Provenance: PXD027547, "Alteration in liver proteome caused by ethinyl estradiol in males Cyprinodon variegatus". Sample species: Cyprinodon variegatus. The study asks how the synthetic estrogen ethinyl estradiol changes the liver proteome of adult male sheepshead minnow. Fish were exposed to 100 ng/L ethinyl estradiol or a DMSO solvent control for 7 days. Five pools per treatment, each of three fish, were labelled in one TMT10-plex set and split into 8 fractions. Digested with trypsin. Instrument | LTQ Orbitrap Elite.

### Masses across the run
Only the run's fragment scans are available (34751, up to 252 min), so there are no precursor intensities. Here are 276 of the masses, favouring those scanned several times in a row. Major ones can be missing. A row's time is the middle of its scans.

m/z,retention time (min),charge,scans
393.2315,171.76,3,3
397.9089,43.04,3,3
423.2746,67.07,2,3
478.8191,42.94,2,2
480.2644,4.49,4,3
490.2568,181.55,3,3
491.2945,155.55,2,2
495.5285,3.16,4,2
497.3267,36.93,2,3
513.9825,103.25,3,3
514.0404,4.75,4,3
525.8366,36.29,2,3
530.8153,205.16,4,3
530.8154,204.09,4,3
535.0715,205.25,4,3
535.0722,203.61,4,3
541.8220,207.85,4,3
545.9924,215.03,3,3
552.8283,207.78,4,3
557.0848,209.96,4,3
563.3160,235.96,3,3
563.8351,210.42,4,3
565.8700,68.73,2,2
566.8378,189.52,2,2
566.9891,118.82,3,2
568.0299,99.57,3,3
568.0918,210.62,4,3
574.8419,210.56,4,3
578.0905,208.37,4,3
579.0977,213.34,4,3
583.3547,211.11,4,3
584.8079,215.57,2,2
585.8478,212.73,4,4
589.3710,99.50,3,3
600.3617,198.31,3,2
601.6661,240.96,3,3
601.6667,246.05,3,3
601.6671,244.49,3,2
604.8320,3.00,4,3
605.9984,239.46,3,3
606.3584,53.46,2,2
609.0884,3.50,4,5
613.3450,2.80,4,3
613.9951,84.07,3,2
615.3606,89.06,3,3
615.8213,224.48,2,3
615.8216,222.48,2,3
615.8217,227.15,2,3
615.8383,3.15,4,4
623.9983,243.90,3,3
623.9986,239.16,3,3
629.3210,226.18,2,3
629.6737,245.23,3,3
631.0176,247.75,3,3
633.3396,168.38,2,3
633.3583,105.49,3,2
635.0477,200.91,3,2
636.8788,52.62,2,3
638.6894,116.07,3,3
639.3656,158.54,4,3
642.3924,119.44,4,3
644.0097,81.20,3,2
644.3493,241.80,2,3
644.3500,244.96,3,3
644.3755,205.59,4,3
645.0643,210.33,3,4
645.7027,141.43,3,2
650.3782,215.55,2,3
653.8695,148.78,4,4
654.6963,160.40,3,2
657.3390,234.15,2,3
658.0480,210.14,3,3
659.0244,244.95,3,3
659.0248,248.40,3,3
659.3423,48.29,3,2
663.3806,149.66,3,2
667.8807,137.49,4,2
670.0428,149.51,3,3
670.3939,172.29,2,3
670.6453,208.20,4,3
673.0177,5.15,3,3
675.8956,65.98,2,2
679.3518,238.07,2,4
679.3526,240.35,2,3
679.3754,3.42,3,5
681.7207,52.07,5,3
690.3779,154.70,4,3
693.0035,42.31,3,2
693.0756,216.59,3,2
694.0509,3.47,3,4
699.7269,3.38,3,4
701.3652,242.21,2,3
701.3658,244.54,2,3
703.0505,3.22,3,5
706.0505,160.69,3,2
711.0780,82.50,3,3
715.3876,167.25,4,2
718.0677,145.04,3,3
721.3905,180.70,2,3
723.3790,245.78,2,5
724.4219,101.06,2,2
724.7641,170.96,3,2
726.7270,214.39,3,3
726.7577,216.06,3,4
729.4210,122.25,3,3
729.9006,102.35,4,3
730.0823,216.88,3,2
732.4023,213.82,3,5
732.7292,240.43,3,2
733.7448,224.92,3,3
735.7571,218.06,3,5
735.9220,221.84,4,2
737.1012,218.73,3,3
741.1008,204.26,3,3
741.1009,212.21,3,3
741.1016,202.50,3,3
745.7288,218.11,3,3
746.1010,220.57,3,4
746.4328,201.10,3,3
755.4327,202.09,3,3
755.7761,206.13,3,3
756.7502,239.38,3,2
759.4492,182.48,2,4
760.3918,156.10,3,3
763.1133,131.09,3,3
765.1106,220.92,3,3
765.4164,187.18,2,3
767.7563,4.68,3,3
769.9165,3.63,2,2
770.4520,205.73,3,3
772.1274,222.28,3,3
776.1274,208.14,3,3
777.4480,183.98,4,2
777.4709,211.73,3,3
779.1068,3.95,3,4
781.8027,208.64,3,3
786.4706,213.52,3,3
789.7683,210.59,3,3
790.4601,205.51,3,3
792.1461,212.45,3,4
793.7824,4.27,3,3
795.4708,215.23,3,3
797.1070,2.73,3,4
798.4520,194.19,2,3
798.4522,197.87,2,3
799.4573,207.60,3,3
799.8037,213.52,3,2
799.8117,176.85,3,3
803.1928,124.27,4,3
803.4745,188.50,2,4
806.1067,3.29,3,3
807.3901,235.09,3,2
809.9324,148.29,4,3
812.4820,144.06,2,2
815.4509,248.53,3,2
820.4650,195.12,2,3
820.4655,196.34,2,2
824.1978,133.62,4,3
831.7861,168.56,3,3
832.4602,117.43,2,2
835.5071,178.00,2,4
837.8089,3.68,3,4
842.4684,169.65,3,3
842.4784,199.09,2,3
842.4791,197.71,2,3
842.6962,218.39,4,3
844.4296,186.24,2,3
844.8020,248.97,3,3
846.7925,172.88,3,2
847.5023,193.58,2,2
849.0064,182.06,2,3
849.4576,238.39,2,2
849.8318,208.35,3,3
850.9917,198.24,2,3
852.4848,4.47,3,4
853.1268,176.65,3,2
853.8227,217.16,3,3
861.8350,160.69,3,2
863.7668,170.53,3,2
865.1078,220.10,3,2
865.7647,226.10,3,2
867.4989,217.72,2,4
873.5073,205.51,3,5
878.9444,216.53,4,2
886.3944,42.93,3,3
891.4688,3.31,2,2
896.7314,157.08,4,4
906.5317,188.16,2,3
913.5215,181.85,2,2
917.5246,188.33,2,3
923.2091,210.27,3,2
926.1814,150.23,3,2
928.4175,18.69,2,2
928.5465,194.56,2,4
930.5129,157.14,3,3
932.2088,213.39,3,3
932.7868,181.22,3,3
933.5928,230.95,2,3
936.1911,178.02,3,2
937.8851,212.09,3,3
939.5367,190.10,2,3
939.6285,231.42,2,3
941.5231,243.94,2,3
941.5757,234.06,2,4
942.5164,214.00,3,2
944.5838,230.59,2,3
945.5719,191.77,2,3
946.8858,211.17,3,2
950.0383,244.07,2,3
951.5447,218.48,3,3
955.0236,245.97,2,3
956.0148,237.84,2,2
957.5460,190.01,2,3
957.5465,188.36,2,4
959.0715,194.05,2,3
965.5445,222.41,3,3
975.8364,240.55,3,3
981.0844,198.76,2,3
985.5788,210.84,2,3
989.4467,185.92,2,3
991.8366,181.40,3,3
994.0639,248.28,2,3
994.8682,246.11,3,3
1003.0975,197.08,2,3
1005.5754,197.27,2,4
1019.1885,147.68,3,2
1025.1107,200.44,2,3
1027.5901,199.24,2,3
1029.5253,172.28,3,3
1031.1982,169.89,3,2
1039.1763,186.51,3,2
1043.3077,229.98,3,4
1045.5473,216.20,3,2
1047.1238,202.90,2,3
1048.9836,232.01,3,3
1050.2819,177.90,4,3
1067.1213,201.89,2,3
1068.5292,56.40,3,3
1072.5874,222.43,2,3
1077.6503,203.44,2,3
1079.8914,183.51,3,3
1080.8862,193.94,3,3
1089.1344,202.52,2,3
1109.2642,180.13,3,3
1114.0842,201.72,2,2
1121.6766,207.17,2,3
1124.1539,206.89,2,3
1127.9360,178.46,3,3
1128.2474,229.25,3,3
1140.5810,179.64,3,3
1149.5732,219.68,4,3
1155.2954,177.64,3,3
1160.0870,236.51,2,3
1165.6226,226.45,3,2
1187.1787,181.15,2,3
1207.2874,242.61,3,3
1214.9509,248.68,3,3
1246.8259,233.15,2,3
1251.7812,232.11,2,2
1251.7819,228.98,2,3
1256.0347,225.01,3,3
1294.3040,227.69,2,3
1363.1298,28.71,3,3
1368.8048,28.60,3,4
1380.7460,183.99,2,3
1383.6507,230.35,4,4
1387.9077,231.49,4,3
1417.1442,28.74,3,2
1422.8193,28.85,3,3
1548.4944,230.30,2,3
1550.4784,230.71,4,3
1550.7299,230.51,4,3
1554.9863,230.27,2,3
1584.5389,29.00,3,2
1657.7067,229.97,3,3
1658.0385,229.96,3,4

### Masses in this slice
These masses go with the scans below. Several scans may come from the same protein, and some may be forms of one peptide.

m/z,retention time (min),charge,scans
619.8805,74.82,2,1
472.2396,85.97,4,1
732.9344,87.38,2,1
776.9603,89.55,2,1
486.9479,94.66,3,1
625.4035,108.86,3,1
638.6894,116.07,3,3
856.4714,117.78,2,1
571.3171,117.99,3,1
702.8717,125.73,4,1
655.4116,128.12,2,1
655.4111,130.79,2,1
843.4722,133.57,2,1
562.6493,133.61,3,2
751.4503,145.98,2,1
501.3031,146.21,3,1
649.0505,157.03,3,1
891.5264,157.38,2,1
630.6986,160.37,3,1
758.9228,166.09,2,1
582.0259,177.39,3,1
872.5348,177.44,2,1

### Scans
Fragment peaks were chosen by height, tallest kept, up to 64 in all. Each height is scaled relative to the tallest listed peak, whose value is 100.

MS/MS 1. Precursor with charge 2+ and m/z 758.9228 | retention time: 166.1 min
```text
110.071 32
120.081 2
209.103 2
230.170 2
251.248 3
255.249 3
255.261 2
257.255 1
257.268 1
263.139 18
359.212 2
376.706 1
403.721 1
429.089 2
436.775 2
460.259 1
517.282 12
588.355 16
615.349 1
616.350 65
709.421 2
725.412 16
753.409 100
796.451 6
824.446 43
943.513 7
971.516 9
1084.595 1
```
Fragment annotation: 263.139: y2 +PF, 359.212: b1 +[TMT6plex]-E, 460.259: b2 +T, 517.282: b3 +G, 616.350: b4 +V, 753.409: b5 +H, 824.446: b6 +A, 971.516: b7 +F, 1084.595: b8 +L, 403.721: b6-18^2, 588.355: a4, 725.412: a5, 796.451: a6, 943.513: a7, 209.103: int HA, 110.071: imm(H), 120.081: imm(F), 230.170: cleaved tag
Peptide candidates:
  [TMT6plex]-ETGVHAFLGIPF [99%]
From: Liver carboxylesterase 2-like (A0A3Q2CHP4)

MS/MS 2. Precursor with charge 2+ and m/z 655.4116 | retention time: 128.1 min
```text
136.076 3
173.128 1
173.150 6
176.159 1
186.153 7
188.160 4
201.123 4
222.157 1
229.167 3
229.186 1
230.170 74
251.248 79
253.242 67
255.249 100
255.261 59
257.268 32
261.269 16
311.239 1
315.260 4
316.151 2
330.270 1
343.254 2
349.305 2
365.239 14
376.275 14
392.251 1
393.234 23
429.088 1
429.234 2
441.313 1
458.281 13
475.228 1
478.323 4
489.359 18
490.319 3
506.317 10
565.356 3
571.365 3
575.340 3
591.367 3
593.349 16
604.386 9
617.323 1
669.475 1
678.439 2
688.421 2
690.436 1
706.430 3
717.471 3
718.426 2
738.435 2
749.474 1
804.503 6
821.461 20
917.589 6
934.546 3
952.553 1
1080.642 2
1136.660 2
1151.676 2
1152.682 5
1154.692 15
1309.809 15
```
Fragment annotation: 376.275: y1 +K[TMT6plex], 489.359: y2 +L, 604.386: y3 +D, 717.471: y4 +I, 804.503: y5 +S, 917.589: y6 +L, 393.234: b1 +[TMT6plex]-Y, 506.317: b2 +L, 593.349: b3 +S, 706.430: b4 +I, 821.461: b5 +D, 934.546: b6 +L, 575.340: b3-18, 688.421: b4-18, 365.239: a1, 478.323: a2, 565.356: a3, 678.439: a4, 1309.809: p, 316.151: int SID, 429.234: int LSID, 136.076: imm(Y), 230.170: cleaved tag
Peptide candidates:
  [TMT6plex]-YLSIDLK[TMT6plex] [50%]
  [TMT6plex]-YLSLDLK[TMT6plex] [50%]
From: Liver carboxylesterase 2-like (A0A3Q2CHP4)

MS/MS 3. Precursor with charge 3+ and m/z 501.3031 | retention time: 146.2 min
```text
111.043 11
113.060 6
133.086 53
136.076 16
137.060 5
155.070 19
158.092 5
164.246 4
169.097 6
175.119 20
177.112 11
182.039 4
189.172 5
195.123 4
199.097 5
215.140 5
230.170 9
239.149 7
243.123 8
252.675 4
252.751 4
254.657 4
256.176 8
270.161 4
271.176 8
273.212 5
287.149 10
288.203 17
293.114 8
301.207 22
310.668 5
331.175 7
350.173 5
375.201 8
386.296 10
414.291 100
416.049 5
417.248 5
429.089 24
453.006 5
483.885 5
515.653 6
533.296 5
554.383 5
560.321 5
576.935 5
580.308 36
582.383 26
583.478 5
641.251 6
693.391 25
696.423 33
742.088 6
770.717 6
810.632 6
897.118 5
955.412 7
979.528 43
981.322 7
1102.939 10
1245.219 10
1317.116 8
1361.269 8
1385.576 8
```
Fragment annotation: 175.119: y1 +R, 288.203: y2 +I, 417.248: y3 +E, 580.308: y4 +Y, 693.391: y5 +L, 301.207: b1 +[TMT6plex]-A, 414.291: b2 +L, 582.383: b4 +PA, 696.423: b5 +N, 158.092: y1-17, 271.176: y2-17, 273.212: a1, 386.296: a2, 554.383: a4, 169.097: int PA, 293.114: int YE, 136.076: imm(Y), 230.170: cleaved tag
Peptide candidates:
  [TMT6plex]-ALPANLLYEIR [99%]
From: 6-pyruvoyl tetrahydrobiopterin synthase (A0A3Q2ECT9)

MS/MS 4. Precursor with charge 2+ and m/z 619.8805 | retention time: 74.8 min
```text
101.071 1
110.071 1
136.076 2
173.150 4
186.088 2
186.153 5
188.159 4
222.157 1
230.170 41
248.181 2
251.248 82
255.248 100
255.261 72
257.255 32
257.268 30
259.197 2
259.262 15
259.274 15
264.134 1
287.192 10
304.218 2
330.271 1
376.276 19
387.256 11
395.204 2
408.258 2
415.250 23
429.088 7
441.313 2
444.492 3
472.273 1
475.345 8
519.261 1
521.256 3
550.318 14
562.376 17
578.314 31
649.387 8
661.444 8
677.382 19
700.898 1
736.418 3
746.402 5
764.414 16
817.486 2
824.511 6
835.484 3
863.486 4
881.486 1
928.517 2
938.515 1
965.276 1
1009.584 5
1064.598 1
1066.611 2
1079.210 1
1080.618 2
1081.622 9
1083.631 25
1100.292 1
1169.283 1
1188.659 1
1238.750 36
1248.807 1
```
Fragment annotation: 376.276: y1 +K[TMT6plex], 475.345: y2 +V, 562.376: y3 +S, 661.444: y4 +V, 824.511: y5 +Y, 287.192: b1 +[TMT6plex]-G, 415.250: b2 +Q, 578.314: b3 +Y, 677.382: b4 +V, 764.414: b5 +S, 863.486: b6 +V, 746.402: b5-18, 259.197: a1, 387.256: a2, 550.318: a3, 649.387: a4, 736.418: a5, 835.484: a6, 1238.750: p, 101.071: imm(Q), 136.076: imm(Y), 230.170: cleaved tag
Peptide candidates:
  [TMT6plex]-GQYVSVK[TMT6plex] [99%]
From: Liver carboxylesterase 2-like (A0A3Q2CHP4)

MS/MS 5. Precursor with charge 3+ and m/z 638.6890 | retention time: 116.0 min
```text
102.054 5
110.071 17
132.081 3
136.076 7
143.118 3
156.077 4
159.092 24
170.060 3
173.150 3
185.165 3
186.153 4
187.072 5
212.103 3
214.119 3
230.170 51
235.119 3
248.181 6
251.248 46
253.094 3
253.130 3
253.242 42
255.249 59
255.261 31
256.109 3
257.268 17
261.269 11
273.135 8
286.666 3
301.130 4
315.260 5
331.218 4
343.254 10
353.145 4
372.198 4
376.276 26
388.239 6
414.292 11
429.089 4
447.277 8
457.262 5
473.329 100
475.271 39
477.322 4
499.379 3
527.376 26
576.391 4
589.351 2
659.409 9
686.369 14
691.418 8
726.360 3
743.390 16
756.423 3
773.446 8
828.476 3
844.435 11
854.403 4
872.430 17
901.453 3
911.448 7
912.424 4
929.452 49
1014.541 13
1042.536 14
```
Fragment annotation: 376.276: y1 +K[TMT6plex], 473.329: y2 +P, 659.409: y3 +W, 773.446: y4 +N, 331.218: b1 +[TMT6plex]-T, 388.239: b2 +G, 475.271: b3 +S, 686.369: b5 +PN, 743.390: b6 +G, 872.430: b7 +E, 929.452: b8 +G, 1042.536: b9 +L, 756.423: y4-17, 457.262: b3-18, 726.360: b6-17, 911.448: b8-18, 912.424: b8-17, 447.277: a3, 844.435: a7, 901.453: a8, 1014.541: a9, 187.072: int GE, 212.103: int PN, 214.119: int VN, 273.135: int NW-28, 301.130: int NW, 102.054: imm(E), 159.092: imm(W), 230.170: cleaved tag
Peptide candidates:
  [TMT6plex]-TGSPNGEGLVNWPK[TMT6plex] [99%]
From: Liver carboxylesterase 2-like (A0A3Q2CHP4)

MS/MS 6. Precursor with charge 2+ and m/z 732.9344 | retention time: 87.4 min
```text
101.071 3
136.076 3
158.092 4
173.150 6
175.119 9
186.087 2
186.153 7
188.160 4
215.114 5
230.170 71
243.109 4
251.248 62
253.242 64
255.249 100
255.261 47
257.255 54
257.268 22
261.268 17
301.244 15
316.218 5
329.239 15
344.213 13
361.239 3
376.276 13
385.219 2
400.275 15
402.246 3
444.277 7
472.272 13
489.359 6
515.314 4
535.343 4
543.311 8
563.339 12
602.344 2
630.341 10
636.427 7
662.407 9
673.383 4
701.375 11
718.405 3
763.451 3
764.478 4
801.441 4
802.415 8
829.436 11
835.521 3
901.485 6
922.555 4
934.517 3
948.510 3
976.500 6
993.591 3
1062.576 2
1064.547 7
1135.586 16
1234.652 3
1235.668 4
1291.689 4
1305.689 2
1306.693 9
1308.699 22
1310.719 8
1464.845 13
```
Fragment annotation: 376.276: y1 +K[TMT6plex], 489.359: y2 +L, 636.427: y3 +F, 764.478: y4 +Q, 835.521: y5 +A, 922.555: y6 +S, 993.591: y7 +A, 344.213: b1 +[TMT6plex]-N, 472.272: b2 +Q, 543.311: b3 +A, 630.341: b4 +S, 701.375: b5 +A, 829.436: b6 +Q, 976.500: b7 +F, 316.218: a1, 444.277: a2, 515.314: a3, 602.344: a4, 673.383: a5, 801.441: a6, 948.510: a7, 101.071: imm(Q), 230.170: cleaved tag
Peptide candidates:
  [TMT6plex]-NQASAQFLK[TMT6plex] [99%]
From: Liver carboxylesterase 2-like (A0A3Q2CHP4)
Likely also present: [TMT6plex]-VAYVTGGGQGIGR (2+), giving 175.119: y1, 400.275: b2, 402.246: y4, 563.339: b3, 662.407: b4, 763.451: b5, 802.415: y9, 901.485: y10, 934.517: b8, 1062.576: b9, 1064.547: y11, 1135.586: y12

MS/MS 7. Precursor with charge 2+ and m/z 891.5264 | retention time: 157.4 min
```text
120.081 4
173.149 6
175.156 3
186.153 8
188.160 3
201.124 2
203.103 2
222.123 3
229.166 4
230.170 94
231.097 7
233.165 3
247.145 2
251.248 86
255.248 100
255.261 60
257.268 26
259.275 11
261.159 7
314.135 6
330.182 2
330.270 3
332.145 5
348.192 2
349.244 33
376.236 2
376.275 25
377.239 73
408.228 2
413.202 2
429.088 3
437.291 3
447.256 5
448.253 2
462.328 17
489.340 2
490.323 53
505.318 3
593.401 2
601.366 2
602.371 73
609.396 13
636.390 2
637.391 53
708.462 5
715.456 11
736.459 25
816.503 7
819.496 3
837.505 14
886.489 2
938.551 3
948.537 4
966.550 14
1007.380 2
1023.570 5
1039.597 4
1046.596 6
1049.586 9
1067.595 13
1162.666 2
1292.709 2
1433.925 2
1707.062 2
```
Fragment annotation: 376.275: y1 +K[TMT6plex], 505.318: y2 +E, 602.371: y3 +P, 715.456: y4 +L, 816.503: y5 +T, 1046.596: y7 +TE, 377.239: b1 +[TMT6plex]-F, 490.323: b2 +I, 637.391: b3 +F, 736.459: b4 +V, 837.505: b5 +T, 966.550: b6 +E, 1067.595: b7 +T, 819.496: b5-18, 948.537: b6-18, 1049.586: b7-18, 1162.666: b8-18, 349.244: a1, 462.328: a2, 609.396: a3, 708.462: a4, 938.551: a6, 1039.597: a7, 201.124: int VT, 203.103: int TE-28, 231.097: int TE, 233.165: int IF-28, 247.145: int FV, 261.159: int IF, 314.135: int TET-18, 330.182: int FVT-18, 332.145: int TET, 348.192: int FVT, 120.081: imm(F), 230.170: cleaved tag
Peptide candidates:
  [TMT6plex]-FIFVTETLPEK[TMT6plex] [99%]
From: Liver carboxylesterase 2-like (A0A3Q2CHP4)

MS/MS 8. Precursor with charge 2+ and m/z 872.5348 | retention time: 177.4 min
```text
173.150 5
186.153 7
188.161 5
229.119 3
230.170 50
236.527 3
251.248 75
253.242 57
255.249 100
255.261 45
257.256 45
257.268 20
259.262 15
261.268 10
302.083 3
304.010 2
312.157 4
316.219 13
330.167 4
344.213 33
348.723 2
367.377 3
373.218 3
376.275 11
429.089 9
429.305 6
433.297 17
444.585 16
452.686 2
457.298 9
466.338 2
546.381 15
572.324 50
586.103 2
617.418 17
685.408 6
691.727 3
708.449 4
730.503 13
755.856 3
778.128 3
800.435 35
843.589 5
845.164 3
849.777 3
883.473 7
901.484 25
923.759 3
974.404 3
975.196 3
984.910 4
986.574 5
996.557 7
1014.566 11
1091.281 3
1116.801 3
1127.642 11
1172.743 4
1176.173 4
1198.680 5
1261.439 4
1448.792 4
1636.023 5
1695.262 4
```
Fragment annotation: 376.275: y1 +K[TMT6plex], 433.297: y2 +G, 546.381: y3 +L, 617.418: y4 +A, 730.503: y5 +L, 843.589: y6 +I, 1172.743: y9 +IDT, 344.213: b1 +[TMT6plex]-N, 457.298: b2 +L, 572.324: b3 +D, 685.408: b4 +I, 800.435: b5 +D, 901.484: b6 +T, 1014.566: b7 +I, 1127.642: b8 +L, 1198.680: b9 +A, 883.473: b6-18, 996.557: b7-18, 316.219: a1, 429.305: a2, 986.574: a7, 312.157: int IDT-18, 330.167: int IDT, 230.170: cleaved tag
Peptide candidates:
  [TMT6plex]-NLDIDTILALGK[TMT6plex] [99%]
From: Liver carboxylesterase 2-like (A0A3Q2CHP4)

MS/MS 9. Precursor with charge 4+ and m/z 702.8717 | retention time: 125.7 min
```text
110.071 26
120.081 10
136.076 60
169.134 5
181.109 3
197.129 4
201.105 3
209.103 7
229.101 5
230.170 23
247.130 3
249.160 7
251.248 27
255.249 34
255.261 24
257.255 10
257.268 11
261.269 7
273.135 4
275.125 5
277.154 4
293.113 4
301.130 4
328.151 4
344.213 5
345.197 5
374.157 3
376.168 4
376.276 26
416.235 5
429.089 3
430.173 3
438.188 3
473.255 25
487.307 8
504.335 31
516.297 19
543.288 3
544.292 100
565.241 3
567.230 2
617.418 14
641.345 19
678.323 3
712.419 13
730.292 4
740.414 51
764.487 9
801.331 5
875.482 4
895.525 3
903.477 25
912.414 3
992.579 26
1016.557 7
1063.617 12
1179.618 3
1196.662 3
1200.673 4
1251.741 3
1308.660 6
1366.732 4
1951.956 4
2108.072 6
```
Fragment annotation: 376.276: y1 +K[TMT6plex], 504.335: y2 +Q, 617.418: y3 +L, 764.487: y4 +F, 895.525: y5 +M, 992.579: y6 +P, 1063.617: y7 +A, 1200.673: y8 +H, 345.197: b1 +[TMT6plex]-D, 416.235: b2 +A, 473.255: b3 +G, 544.292: b4 +A, 641.345: b5 +P, 740.414: b6 +V, 903.477: b7 +Y, 1016.557: b8 +L, 1179.618: b9 +Y, 1308.660: b10 +E, 487.307: y2-17, 516.297: a4, 712.419: a6, 875.482: a7, 169.134: int PV-28, 181.109: int HA-28, 197.129: int PV, 201.105: int PM-28, 209.103: int HA, 229.101: int PM, 247.130: int HH-28, 249.160: int YL-28, 273.135: int YH-28, 275.125: int HH, 277.154: int YL, 293.113: int YE, 301.130: int YH, 376.168: int PMF, 430.173: int EYH, 438.188: int YHH, 567.230: int EYHH, 110.071: imm(H), 120.081: imm(F), 136.076: imm(Y), 230.170: cleaved tag
Peptide candidates:
  [TMT6plex]-DAGAPVYLYEYHHAPMFLQK[TMT6plex] [99%]
From: Liver carboxylesterase 2-like (A0A3Q2CHP4)

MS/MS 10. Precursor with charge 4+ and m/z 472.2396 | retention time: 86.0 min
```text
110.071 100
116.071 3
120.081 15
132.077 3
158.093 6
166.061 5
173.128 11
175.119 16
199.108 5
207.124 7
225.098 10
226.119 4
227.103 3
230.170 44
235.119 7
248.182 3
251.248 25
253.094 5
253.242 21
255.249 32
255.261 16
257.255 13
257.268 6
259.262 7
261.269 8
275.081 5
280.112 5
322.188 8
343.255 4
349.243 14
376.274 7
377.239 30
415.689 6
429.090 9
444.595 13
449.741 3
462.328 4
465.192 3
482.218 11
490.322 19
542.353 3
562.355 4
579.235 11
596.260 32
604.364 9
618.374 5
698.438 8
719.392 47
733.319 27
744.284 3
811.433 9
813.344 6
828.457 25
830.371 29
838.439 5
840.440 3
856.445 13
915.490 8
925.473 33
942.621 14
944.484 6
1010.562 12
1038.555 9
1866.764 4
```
Fragment annotation: 175.119: y1 +R, 322.188: y2 +F, 482.218: y3 +C[Carbamidomethyl], 596.260: y4 +N, 733.319: y5 +H, 830.371: y6 +P, 415.689: y6^2, 377.239: b1 +[TMT6plex]-F, 490.322: b2 +L, 604.364: b3 +N, 719.392: b4 +D, 856.445: b5 +H, 158.093: y1-17, 465.192: y3-17, 579.235: y4-17, 813.344: y6-17, 838.439: b5-18, 925.473: b6-18, 1038.555: b7-18, 349.243: a1, 462.328: a2, 828.457: a5, 207.124: int PH-28, 225.098: int HS, 235.119: int PH, 253.094: int DH, 275.081: int NC[Carbamidomethyl], 110.071: imm(H), 120.081: imm(F), 230.170: cleaved tag
Peptide candidates:
  [TMT6plex]-FLNDHSLPHNC[Carbamidomethyl]FR [99%]
From: Unconventional myosin-Ib (A0A3Q2C8I6)

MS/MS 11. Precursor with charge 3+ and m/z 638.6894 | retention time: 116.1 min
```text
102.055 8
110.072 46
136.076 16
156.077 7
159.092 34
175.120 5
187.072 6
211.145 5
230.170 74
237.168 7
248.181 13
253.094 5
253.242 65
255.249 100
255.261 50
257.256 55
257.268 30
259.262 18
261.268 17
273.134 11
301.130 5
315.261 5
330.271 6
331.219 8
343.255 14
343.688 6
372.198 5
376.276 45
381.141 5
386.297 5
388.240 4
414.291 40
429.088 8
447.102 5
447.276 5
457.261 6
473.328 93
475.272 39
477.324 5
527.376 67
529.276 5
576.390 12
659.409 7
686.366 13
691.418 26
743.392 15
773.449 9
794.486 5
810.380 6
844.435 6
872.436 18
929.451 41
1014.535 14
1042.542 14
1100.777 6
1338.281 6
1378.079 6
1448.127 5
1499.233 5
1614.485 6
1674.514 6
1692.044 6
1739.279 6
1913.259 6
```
The same precursor as scan 5 and at about the same time. The peaks in common include that scan's b6, b7, b8, b9, y1, y2, y3 and y4.
Fragment annotation: 376.276: y1 +K[TMT6plex], 473.328: y2 +P, 237.168: y2^2, 659.409: y3 +W, 773.449: y4 +N, 331.219: b1 +[TMT6plex]-T, 388.240: b2 +G, 475.272: b3 +S, 686.366: b5 +PN, 743.392: b6 +G, 872.436: b7 +E, 929.451: b8 +G, 1042.542: b9 +L, 457.261: b3-18, 447.276: a3, 844.435: a7, 102.055: imm(E), 159.092: imm(W), 230.170: cleaved tag
Peptide candidates:
  [TMT6plex]-TGSPNGEGLVNWPK[TMT6plex] [99%]
From: Liver carboxylesterase 2-like (A0A3Q2CHP4)

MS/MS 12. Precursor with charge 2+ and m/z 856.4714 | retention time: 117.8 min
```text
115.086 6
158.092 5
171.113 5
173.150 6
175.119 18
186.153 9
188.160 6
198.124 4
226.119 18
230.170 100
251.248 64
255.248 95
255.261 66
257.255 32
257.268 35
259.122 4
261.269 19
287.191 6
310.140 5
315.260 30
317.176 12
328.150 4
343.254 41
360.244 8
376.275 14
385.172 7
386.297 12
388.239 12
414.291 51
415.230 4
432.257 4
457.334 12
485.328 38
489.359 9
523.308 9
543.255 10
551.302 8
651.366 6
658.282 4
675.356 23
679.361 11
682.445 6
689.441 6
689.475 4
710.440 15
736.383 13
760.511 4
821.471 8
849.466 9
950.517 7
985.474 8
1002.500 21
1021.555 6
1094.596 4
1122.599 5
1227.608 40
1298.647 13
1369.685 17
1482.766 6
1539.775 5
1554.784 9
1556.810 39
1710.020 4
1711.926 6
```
Fragment annotation: 175.119: y1 +R, 432.257: y4 +SGL, 675.356: y6 +GW, 1002.500: y9 +PTE, 1227.608: y11 +PQ, 1298.647: y12 +A, 1369.685: y13 +A, 343.254: b1 +[TMT6plex]-L, 414.291: b2 +A, 485.328: b3 +A, 710.440: b5 +PQ, 1094.596: b9, 158.092: y1-17, 415.230: y4-17, 985.474: y9-17, 315.260: a1, 386.297: a2, 457.334: a3, 682.445: a5, 1711.926: p, 310.140: int PTE-18, 328.150: int PTE, 385.172: int PTEG, 658.282: int PTEGWS, 230.170: cleaved tag
Peptide candidates:
  [TMT6plex]-LAAPQPTEGWSGLR [99%]
From: Liver carboxylesterase 2-like (A0A3Q2CHP4)
Likely also present: [TMT6plex]-GTYQGLTATVLK[TMT6plex] (2+), giving 376.275: y1, 388.239: b2, 489.359: y2, 551.302: b3, 679.361: b4, 689.475: y4, 736.383: b5, 760.511: y5, 849.466: b6, 950.517: b7, 1021.555: b8, 1122.599: b9

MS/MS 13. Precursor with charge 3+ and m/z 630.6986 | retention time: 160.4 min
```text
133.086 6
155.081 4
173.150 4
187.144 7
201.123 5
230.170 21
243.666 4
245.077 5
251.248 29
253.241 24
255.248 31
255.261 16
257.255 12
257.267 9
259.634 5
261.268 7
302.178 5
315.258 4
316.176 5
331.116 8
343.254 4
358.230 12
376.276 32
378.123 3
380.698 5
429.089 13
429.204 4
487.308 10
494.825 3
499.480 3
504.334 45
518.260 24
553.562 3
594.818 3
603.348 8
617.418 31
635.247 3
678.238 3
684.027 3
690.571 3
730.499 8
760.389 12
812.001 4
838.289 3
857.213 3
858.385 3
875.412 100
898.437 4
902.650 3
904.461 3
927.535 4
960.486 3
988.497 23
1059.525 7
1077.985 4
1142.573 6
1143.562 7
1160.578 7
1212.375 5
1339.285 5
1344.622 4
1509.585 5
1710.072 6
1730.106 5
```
Fragment annotation: 376.276: y1 +K[TMT6plex], 504.334: y2 +Q, 617.418: y3 +I, 730.499: y4 +L, 358.230: b1 +[TMT6plex]-Q, 518.260: b2 +C[Carbamidomethyl], 760.389: b4 +LE, 875.412: b5 +D, 988.497: b6 +L, 1059.525: b7 +A, 1160.578: b8 +T, 487.308: y2-17, 858.385: b5-17, 1142.573: b8-18, 1143.562: b8-17, 603.348: a3, 245.077: int ED, 230.170: cleaved tag
Peptide candidates:
  [TMT6plex]-QC[Carbamidomethyl]LEDLATLIQK[TMT6plex] [99%]
From: Unconventional myosin-Ib (A0A3Q2C8I6)

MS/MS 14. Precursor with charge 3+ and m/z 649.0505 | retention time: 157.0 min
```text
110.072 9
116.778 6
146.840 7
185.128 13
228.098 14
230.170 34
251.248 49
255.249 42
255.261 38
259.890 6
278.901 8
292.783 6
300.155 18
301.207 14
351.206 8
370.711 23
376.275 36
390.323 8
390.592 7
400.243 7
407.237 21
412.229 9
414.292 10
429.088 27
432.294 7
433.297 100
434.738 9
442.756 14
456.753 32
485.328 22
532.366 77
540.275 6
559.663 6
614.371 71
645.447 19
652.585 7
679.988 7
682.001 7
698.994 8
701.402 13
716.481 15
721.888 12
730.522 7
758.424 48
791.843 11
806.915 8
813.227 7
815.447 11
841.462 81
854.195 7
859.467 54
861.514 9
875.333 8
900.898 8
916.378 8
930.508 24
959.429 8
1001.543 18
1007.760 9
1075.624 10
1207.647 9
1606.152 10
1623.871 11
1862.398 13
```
Fragment annotation: 376.275: y1 +K[TMT6plex], 433.297: y2 +G, 532.366: y3 +V, 645.447: y4 +L, 716.481: y5 +A, 301.207: b1 +[TMT6plex]-A, 414.292: b2 +I, 485.328: b3 +A, 614.371: b4 +E, 701.402: b5 +S, 758.424: b6 +G, 859.467: b7 +T, 930.508: b8 +A, 1001.543: b9 +A, 841.462: b7-18, 185.128: int IA, 300.155: int ALD, 230.170: cleaved tag
Peptide candidates:
  [TMT6plex]-AIAESGTAALDALVGK[TMT6plex] [99%]
From: Liver carboxylesterase 2-like (A0A3Q2CHP4)

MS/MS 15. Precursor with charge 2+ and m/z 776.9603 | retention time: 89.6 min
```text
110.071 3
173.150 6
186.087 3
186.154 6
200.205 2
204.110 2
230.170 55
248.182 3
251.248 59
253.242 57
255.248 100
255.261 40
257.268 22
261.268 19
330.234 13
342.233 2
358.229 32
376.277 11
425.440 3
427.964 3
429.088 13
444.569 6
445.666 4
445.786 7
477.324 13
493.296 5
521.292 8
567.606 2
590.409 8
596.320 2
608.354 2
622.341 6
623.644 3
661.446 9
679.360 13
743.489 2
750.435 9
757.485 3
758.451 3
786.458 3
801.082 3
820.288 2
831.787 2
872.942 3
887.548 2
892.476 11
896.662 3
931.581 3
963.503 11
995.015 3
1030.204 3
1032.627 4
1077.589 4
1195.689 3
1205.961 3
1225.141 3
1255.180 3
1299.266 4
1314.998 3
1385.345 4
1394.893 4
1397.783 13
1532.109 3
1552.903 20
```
Fragment annotation: 376.277: y1 +K[TMT6plex], 477.324: y2 +T, 590.409: y3 +I, 661.446: y4 +A, 931.581: y7 +GVN, 1032.627: y8 +T, 1195.689: y9 +Y, 358.229: b1 +[TMT6plex]-Q, 521.292: b2 +Y, 622.341: b3 +T, 679.360: b4 +G, 892.476: b6 +VN, 963.503: b7 +A, 757.485: y5-18, 330.234: a1, 493.296: a2, 1552.903: p, 230.170: cleaved tag
Peptide candidates:
  [TMT6plex]-QYTGVNAITK[TMT6plex] [99%]
From: Actin related protein 3 (ACTR3, A0A3Q2DVQ8)

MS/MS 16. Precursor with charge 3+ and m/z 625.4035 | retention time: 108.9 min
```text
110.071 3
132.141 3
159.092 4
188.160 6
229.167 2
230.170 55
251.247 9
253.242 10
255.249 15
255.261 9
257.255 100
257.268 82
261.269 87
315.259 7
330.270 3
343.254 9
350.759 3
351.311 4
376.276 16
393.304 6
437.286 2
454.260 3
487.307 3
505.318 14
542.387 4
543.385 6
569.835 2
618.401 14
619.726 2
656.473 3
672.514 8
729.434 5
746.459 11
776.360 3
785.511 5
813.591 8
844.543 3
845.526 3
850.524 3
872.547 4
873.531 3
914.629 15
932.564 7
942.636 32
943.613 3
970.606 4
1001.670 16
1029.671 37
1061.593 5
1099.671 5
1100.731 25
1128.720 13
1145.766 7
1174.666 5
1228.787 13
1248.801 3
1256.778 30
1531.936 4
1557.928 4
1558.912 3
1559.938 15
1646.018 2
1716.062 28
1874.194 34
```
Fragment annotation: 376.276: y1 +K[TMT6plex], 505.318: y2 +E, 618.401: y3 +L, 746.459: y4 +Q, 845.526: y5 +V, 932.564: y6 +S, 1061.593: y7 +E, 1174.666: y8 +L, 1531.936: y9 +K[TMT6plex], 343.254: b1 +[TMT6plex]-L, 350.759: b2^2 +K[TMT6plex], 813.591: b3 +L, 942.636: b4 +E, 1029.671: b5 +S, 1128.720: b6 +V, 1256.778: b7 +Q, 487.307: y2-18, 729.434: y4-17, 315.259: a1, 672.514: a2, 1001.670: a5, 619.726: p-17^3, 1874.194: p, 230.170: cleaved tag
Peptide candidates:
  [TMT6plex]-LK[TMT6plex]LESVQLEK[TMT6plex] [99%]
From: VWFD domain-containing protein (A0A3Q2DNR5)

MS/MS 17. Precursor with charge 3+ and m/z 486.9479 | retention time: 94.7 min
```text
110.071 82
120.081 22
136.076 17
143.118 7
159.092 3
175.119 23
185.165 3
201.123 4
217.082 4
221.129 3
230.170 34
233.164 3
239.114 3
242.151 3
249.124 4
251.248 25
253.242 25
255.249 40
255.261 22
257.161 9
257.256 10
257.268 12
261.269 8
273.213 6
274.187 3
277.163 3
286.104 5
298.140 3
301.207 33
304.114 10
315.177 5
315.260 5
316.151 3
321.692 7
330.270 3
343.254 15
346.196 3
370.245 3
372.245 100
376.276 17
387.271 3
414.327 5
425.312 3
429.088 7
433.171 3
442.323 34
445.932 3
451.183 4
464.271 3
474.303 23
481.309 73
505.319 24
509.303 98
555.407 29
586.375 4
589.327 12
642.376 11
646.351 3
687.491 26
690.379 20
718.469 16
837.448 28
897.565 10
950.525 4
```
Fragment annotation: 175.119: y1 +R, 274.187: y2 +V, 387.271: y3 +L, 474.303: y4 +S, 589.327: y5 +D, 690.379: y6 +T, 837.448: y7 +F, 950.525: y8 +I, 301.207: b1 +[TMT6plex]-A, 372.245: b2 +A, 509.303: b3 +H, 257.161: y2-17, 370.245: y3-17, 273.213: a1, 481.309: a3, 201.123: int SL, 217.082: int TD, 221.129: int FT-28, 249.124: int FT, 286.104: int TDS-18, 298.140: int DSL-18, 304.114: int TDS, 316.151: int DSL, 451.183: int FTDS, 110.071: imm(H), 120.081: imm(F), 230.170: cleaved tag
Peptide candidates:
  [TMT6plex]-AAHIFTDSLVR [99%]
From: Unconventional myosin-Ib (A0A3Q2C8I6)

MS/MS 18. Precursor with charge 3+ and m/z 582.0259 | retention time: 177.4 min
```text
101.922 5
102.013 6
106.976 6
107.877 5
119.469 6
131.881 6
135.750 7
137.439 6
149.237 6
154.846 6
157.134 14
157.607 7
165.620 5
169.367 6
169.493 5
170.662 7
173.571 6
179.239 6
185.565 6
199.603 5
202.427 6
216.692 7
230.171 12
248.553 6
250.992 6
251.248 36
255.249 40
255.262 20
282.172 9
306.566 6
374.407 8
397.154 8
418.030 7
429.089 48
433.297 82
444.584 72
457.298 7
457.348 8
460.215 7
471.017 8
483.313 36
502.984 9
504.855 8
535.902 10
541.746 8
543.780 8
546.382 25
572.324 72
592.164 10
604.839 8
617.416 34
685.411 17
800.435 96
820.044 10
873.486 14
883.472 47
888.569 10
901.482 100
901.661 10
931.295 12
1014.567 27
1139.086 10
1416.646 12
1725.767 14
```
Same neutral mass as scan 8, at another charge and at about the same time. Shared peaks include scan 8's b3, b4, b5, b6, b7, y2, y3 and y4.
Fragment annotation: 433.297: y2 +GK[TMT6plex], 546.382: y3 +L, 617.416: y4 +A, 457.298: b2 +[TMT6plex]-NL, 572.324: b3 +D, 685.411: b4 +I, 800.435: b5 +D, 901.482: b6 +T, 1014.567: b7 +I, 883.472: b6-18, 873.486: a6, 230.171: cleaved tag
Peptide candidates:
  [TMT6plex]-NLDIDTILALGK[TMT6plex] [99%]
From: Liver carboxylesterase 2-like (A0A3Q2CHP4)

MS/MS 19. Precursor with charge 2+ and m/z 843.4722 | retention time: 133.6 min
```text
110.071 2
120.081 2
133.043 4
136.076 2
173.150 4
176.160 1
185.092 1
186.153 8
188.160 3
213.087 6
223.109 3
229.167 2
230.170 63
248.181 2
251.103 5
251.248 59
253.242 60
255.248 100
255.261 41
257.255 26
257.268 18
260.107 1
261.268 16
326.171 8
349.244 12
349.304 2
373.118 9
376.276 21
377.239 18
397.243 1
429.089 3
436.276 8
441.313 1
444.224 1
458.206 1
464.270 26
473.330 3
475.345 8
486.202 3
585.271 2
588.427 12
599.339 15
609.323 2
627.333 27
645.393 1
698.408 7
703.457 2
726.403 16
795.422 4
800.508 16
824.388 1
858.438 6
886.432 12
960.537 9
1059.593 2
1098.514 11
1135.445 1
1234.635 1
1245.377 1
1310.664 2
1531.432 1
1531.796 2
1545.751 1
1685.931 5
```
Fragment annotation: 376.276: y1 +K[TMT6plex], 475.345: y2 +V, 588.427: y3 +L, 703.457: y4 +D, 800.508: y5 +P, 960.537: y6 +C[Carbamidomethyl], 377.239: b1 +[TMT6plex]-F, 464.270: b2 +S, 627.333: b3 +Y, 726.403: b4 +V, 886.432: b5 +C[Carbamidomethyl], 1098.514: b7 +PD, 1310.664: b9 +LV, 609.323: b3-18, 349.244: a1, 436.276: a2, 599.339: a3, 698.408: a4, 858.438: a5, 1685.931: p, 326.171: int PDL, 373.118: int C[Carbamidomethyl]PD, 486.202: int C[Carbamidomethyl]PDL, 120.081: imm(F), 133.043: imm(C(cam)), 136.076: imm(Y), 230.170: cleaved tag
Peptide candidates:
  [TMT6plex]-FSYVC[Carbamidomethyl]PDLVK[TMT6plex] [99%]
From: Actin related protein 3 (ACTR3, A0A3Q2DVQ8)

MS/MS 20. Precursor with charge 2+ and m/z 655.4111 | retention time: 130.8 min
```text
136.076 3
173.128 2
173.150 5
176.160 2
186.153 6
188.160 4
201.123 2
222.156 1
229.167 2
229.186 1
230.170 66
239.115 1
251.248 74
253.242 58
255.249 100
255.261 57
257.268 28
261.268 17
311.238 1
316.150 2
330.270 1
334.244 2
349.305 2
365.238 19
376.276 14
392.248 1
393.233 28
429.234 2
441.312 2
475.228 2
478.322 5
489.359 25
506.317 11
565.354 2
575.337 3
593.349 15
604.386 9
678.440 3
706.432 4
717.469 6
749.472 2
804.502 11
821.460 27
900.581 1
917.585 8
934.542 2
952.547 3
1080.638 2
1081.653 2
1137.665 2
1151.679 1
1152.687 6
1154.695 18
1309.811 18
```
Fragment annotation: 376.276: y1 +K[TMT6plex], 489.359: y2 +L, 604.386: y3 +D, 717.469: y4 +I, 804.502: y5 +S, 917.585: y6 +L, 393.233: b1 +[TMT6plex]-Y, 506.317: b2 +L, 593.349: b3 +S, 706.432: b4 +I, 821.460: b5 +D, 934.542: b6 +L, 575.337: b3-18, 365.238: a1, 478.322: a2, 565.354: a3, 678.440: a4, 1309.811: p, 316.150: int SID, 429.234: int LSID, 136.076: imm(Y), 230.170: cleaved tag
Peptide candidates:
  [TMT6plex]-YLSIDLK[TMT6plex] [50%]
  [TMT6plex]-YLSLDLK[TMT6plex] [50%]
From: Liver carboxylesterase 2-like (A0A3Q2CHP4)

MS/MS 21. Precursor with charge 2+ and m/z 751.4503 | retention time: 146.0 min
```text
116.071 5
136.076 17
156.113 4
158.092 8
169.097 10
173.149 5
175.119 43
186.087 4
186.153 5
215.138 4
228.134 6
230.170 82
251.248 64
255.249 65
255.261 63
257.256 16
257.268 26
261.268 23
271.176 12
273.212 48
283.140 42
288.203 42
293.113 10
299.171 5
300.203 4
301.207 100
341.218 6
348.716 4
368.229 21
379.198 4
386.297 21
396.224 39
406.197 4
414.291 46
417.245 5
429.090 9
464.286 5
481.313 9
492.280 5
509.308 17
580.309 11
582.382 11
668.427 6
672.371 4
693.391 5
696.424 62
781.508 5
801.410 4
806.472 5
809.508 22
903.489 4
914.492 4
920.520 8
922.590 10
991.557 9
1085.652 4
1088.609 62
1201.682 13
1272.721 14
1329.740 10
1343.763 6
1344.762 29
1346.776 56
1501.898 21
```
The same neutral mass as scan 3, in a different charge state and at about the same time. The peaks in common include scan 3's b2, b4, b5, y1, y2, y3, y4 and y5.
Fragment annotation: 175.119: y1 +R, 288.203: y2 +I, 417.245: y3 +E, 580.309: y4 +Y, 693.391: y5 +L, 806.472: y6 +L, 920.520: y7 +N, 991.557: y8 +A, 1088.609: y9 +P, 1201.682: y10 +L, 301.207: b1 +[TMT6plex]-A, 414.291: b2 +L, 582.382: b4 +PA, 696.424: b5 +N, 809.508: b6 +L, 922.590: b7 +L, 1085.652: b8 +Y, 158.092: y1-17, 271.176: y2-17, 903.489: y7-17, 273.212: a1, 386.297: a2, 668.427: a5, 781.508: a6, 1501.898: p, 169.097: int PA, 186.087: int AN, 228.134: int NL, 283.140: int PAN, 293.113: int YE, 299.171: int ANL, 341.218: int NLL, 396.224: int LPAN, 406.197: int LYE, 509.308: int PANLL, 672.371: int PANLLY, 136.076: imm(Y), 230.170: cleaved tag
Peptide candidates:
  [TMT6plex]-ALPANLLYEIR [99%]
From: 6-pyruvoyl tetrahydrobiopterin synthase (A0A3Q2ECT9)

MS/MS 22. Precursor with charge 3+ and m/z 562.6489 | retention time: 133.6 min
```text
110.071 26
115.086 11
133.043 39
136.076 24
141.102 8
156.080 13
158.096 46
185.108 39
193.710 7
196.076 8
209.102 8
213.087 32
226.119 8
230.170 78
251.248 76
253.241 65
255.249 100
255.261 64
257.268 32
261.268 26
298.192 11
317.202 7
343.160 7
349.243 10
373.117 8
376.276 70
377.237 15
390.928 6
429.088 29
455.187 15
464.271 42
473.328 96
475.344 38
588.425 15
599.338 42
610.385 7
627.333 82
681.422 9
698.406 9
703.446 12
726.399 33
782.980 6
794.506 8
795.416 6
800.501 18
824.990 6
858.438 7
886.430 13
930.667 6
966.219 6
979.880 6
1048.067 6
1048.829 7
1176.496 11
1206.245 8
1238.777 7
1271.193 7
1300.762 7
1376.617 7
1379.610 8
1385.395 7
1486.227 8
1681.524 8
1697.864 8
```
The same neutral mass as scan 19, at another charge and at about the same time. Shared peaks include scan 19's b3, b4, b5, y1, y2, y3, y4 and y5.
Fragment annotation: 376.276: y1 +K[TMT6plex], 475.344: y2 +V, 588.425: y3 +L, 703.446: y4 +D, 800.501: y5 +P, 377.237: b1 +[TMT6plex]-F, 464.271: b2 +S, 627.333: b3 +Y, 726.399: b4 +V, 886.430: b5 +C[Carbamidomethyl], 349.243: a1, 599.338: a3, 698.406: a4, 858.438: a5, 373.117: int C[Carbamidomethyl]PD, 133.043: imm(C(cam)), 136.076: imm(Y), 230.170: cleaved tag
Peptide candidates:
  [TMT6plex]-FSYVC[Carbamidomethyl]PDLVK[TMT6plex] [99%]
From: Actin related protein 3 (ACTR3, A0A3Q2DVQ8)

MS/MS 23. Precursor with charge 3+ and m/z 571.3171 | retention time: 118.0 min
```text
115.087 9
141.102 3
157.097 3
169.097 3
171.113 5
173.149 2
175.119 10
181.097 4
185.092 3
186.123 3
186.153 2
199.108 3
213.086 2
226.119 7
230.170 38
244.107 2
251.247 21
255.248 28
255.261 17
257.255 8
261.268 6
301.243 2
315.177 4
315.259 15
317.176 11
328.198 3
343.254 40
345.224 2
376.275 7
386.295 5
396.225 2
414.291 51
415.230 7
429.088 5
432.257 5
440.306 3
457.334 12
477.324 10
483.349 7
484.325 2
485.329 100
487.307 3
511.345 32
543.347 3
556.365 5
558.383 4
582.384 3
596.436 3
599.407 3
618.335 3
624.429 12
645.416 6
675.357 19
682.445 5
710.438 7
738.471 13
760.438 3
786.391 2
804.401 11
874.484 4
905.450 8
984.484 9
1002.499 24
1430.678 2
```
The same neutral mass as scan 12, at another charge and at about the same time. The peaks in common include scan 12's b1, b2, b3, b5, y1, y4, y6 and y9.
Fragment annotation: 175.119: y1 +R, 345.224: y3 +GL, 432.257: y4 +S, 618.335: y5 +W, 675.357: y6 +G, 804.401: y7 +E, 905.450: y8 +T, 1002.499: y9 +P, 343.254: b1 +[TMT6plex]-L, 414.291: b2 +A, 485.329: b3 +A, 582.384: b4 +P, 710.438: b5 +Q, 328.198: y3-17, 415.230: y4-17, 786.391: y7-18, 984.484: y9-18, 315.259: a1, 386.295: a2, 457.334: a3, 682.445: a5, 141.102: int AP-28, 169.097: int AP, 171.113: int GL, 181.097: int PT-18, 199.108: int PT, 226.119: int PQ, 244.107: int GW, 230.170: cleaved tag
Peptide candidates:
  [TMT6plex]-LAAPQPTEGWSGLR [99%]
From: Liver carboxylesterase 2-like (A0A3Q2CHP4)

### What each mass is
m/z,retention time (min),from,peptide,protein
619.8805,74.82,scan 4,[TMT6plex]-GQYVSVK[TMT6plex],Liver carboxylesterase 2-like (A0A3Q2CHP4)
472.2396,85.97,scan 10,[TMT6plex]-FLNDHSLPHNC[Carbamidomethyl]FR,Unconventional myosin-Ib (A0A3Q2C8I6)
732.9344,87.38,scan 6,[TMT6plex]-NQASAQFLK[TMT6plex],Liver carboxylesterase 2-like (A0A3Q2CHP4)
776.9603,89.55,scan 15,[TMT6plex]-QYTGVNAITK[TMT6plex],ACTR3
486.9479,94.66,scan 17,[TMT6plex]-AAHIFTDSLVR,Unconventional myosin-Ib (A0A3Q2C8I6)
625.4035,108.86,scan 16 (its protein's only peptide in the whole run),[TMT6plex]-LK[TMT6plex]LESVQLEK[TMT6plex],VWFD domain-containing protein (A0A3Q2DNR5) (rests on one peptide)
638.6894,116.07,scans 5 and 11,[TMT6plex]-TGSPNGEGLVNWPK[TMT6plex],Liver carboxylesterase 2-like (A0A3Q2CHP4)
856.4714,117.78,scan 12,[TMT6plex]-LAAPQPTEGWSGLR,Liver carboxylesterase 2-like (A0A3Q2CHP4)
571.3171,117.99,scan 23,[TMT6plex]-LAAPQPTEGWSGLR,Liver carboxylesterase 2-like (A0A3Q2CHP4)
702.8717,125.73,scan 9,[TMT6plex]-DAGAPVYLYEYHHAPMFLQK[TMT6plex],Liver carboxylesterase 2-like (A0A3Q2CHP4)
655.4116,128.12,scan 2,[TMT6plex]-YLSIDLK[TMT6plex] (I or L uncertain),Liver carboxylesterase 2-like (A0A3Q2CHP4)
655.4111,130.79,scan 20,[TMT6plex]-YLSIDLK[TMT6plex] (I or L uncertain),Liver carboxylesterase 2-like (A0A3Q2CHP4)
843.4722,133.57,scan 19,[TMT6plex]-FSYVC[Carbamidomethyl]PDLVK[TMT6plex],ACTR3
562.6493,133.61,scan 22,[TMT6plex]-FSYVC[Carbamidomethyl]PDLVK[TMT6plex],ACTR3
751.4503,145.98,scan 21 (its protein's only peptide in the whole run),[TMT6plex]-ALPANLLYEIR,6-pyruvoyl tetrahydrobiopterin synthase (A0A3Q2ECT9) (rests on one peptide)
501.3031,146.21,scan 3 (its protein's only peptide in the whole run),[TMT6plex]-ALPANLLYEIR,6-pyruvoyl tetrahydrobiopterin synthase (A0A3Q2ECT9) (rests on one peptide)
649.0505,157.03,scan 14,[TMT6plex]-AIAESGTAALDALVGK[TMT6plex],Liver carboxylesterase 2-like (A0A3Q2CHP4)
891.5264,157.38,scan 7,[TMT6plex]-FIFVTETLPEK[TMT6plex],Liver carboxylesterase 2-like (A0A3Q2CHP4)
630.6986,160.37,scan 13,[TMT6plex]-QC[Carbamidomethyl]LEDLATLIQK[TMT6plex],Unconventional myosin-Ib (A0A3Q2C8I6)
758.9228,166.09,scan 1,[TMT6plex]-ETGVHAFLGIPF,Liver carboxylesterase 2-like (A0A3Q2CHP4)
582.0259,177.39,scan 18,[TMT6plex]-NLDIDTILALGK[TMT6plex],Liver carboxylesterase 2-like (A0A3Q2CHP4)
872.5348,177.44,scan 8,[TMT6plex]-NLDIDTILALGK[TMT6plex],Liver carboxylesterase 2-like (A0A3Q2CHP4)

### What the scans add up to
- Scans 1, 2, 4, 5, 6, 7, 8, 9, 11, 12, 14, 18, 20 and 23: 10 peptides of Liver carboxylesterase 2-like (A0A3Q2CHP4). These scans cover residues 40-46, 49-60, 71-84, 248-263, 292-303, 427-446, 500-513, 520-535 and 539-549 of its 1094 residues.
- Scans 10, 13 and 17: 3 peptides of Unconventional myosin-Ib (A0A3Q2C8I6). These scans cover residues 496-508, 600-610 and 699-710 of its 1170 residues.
- Scans 15, 19 and 22: 2 peptides of Actin related protein 3 (ACTR3, A0A3Q2DVQ8). These scans cover residues 231-240 and 255-264 of its 418 residues.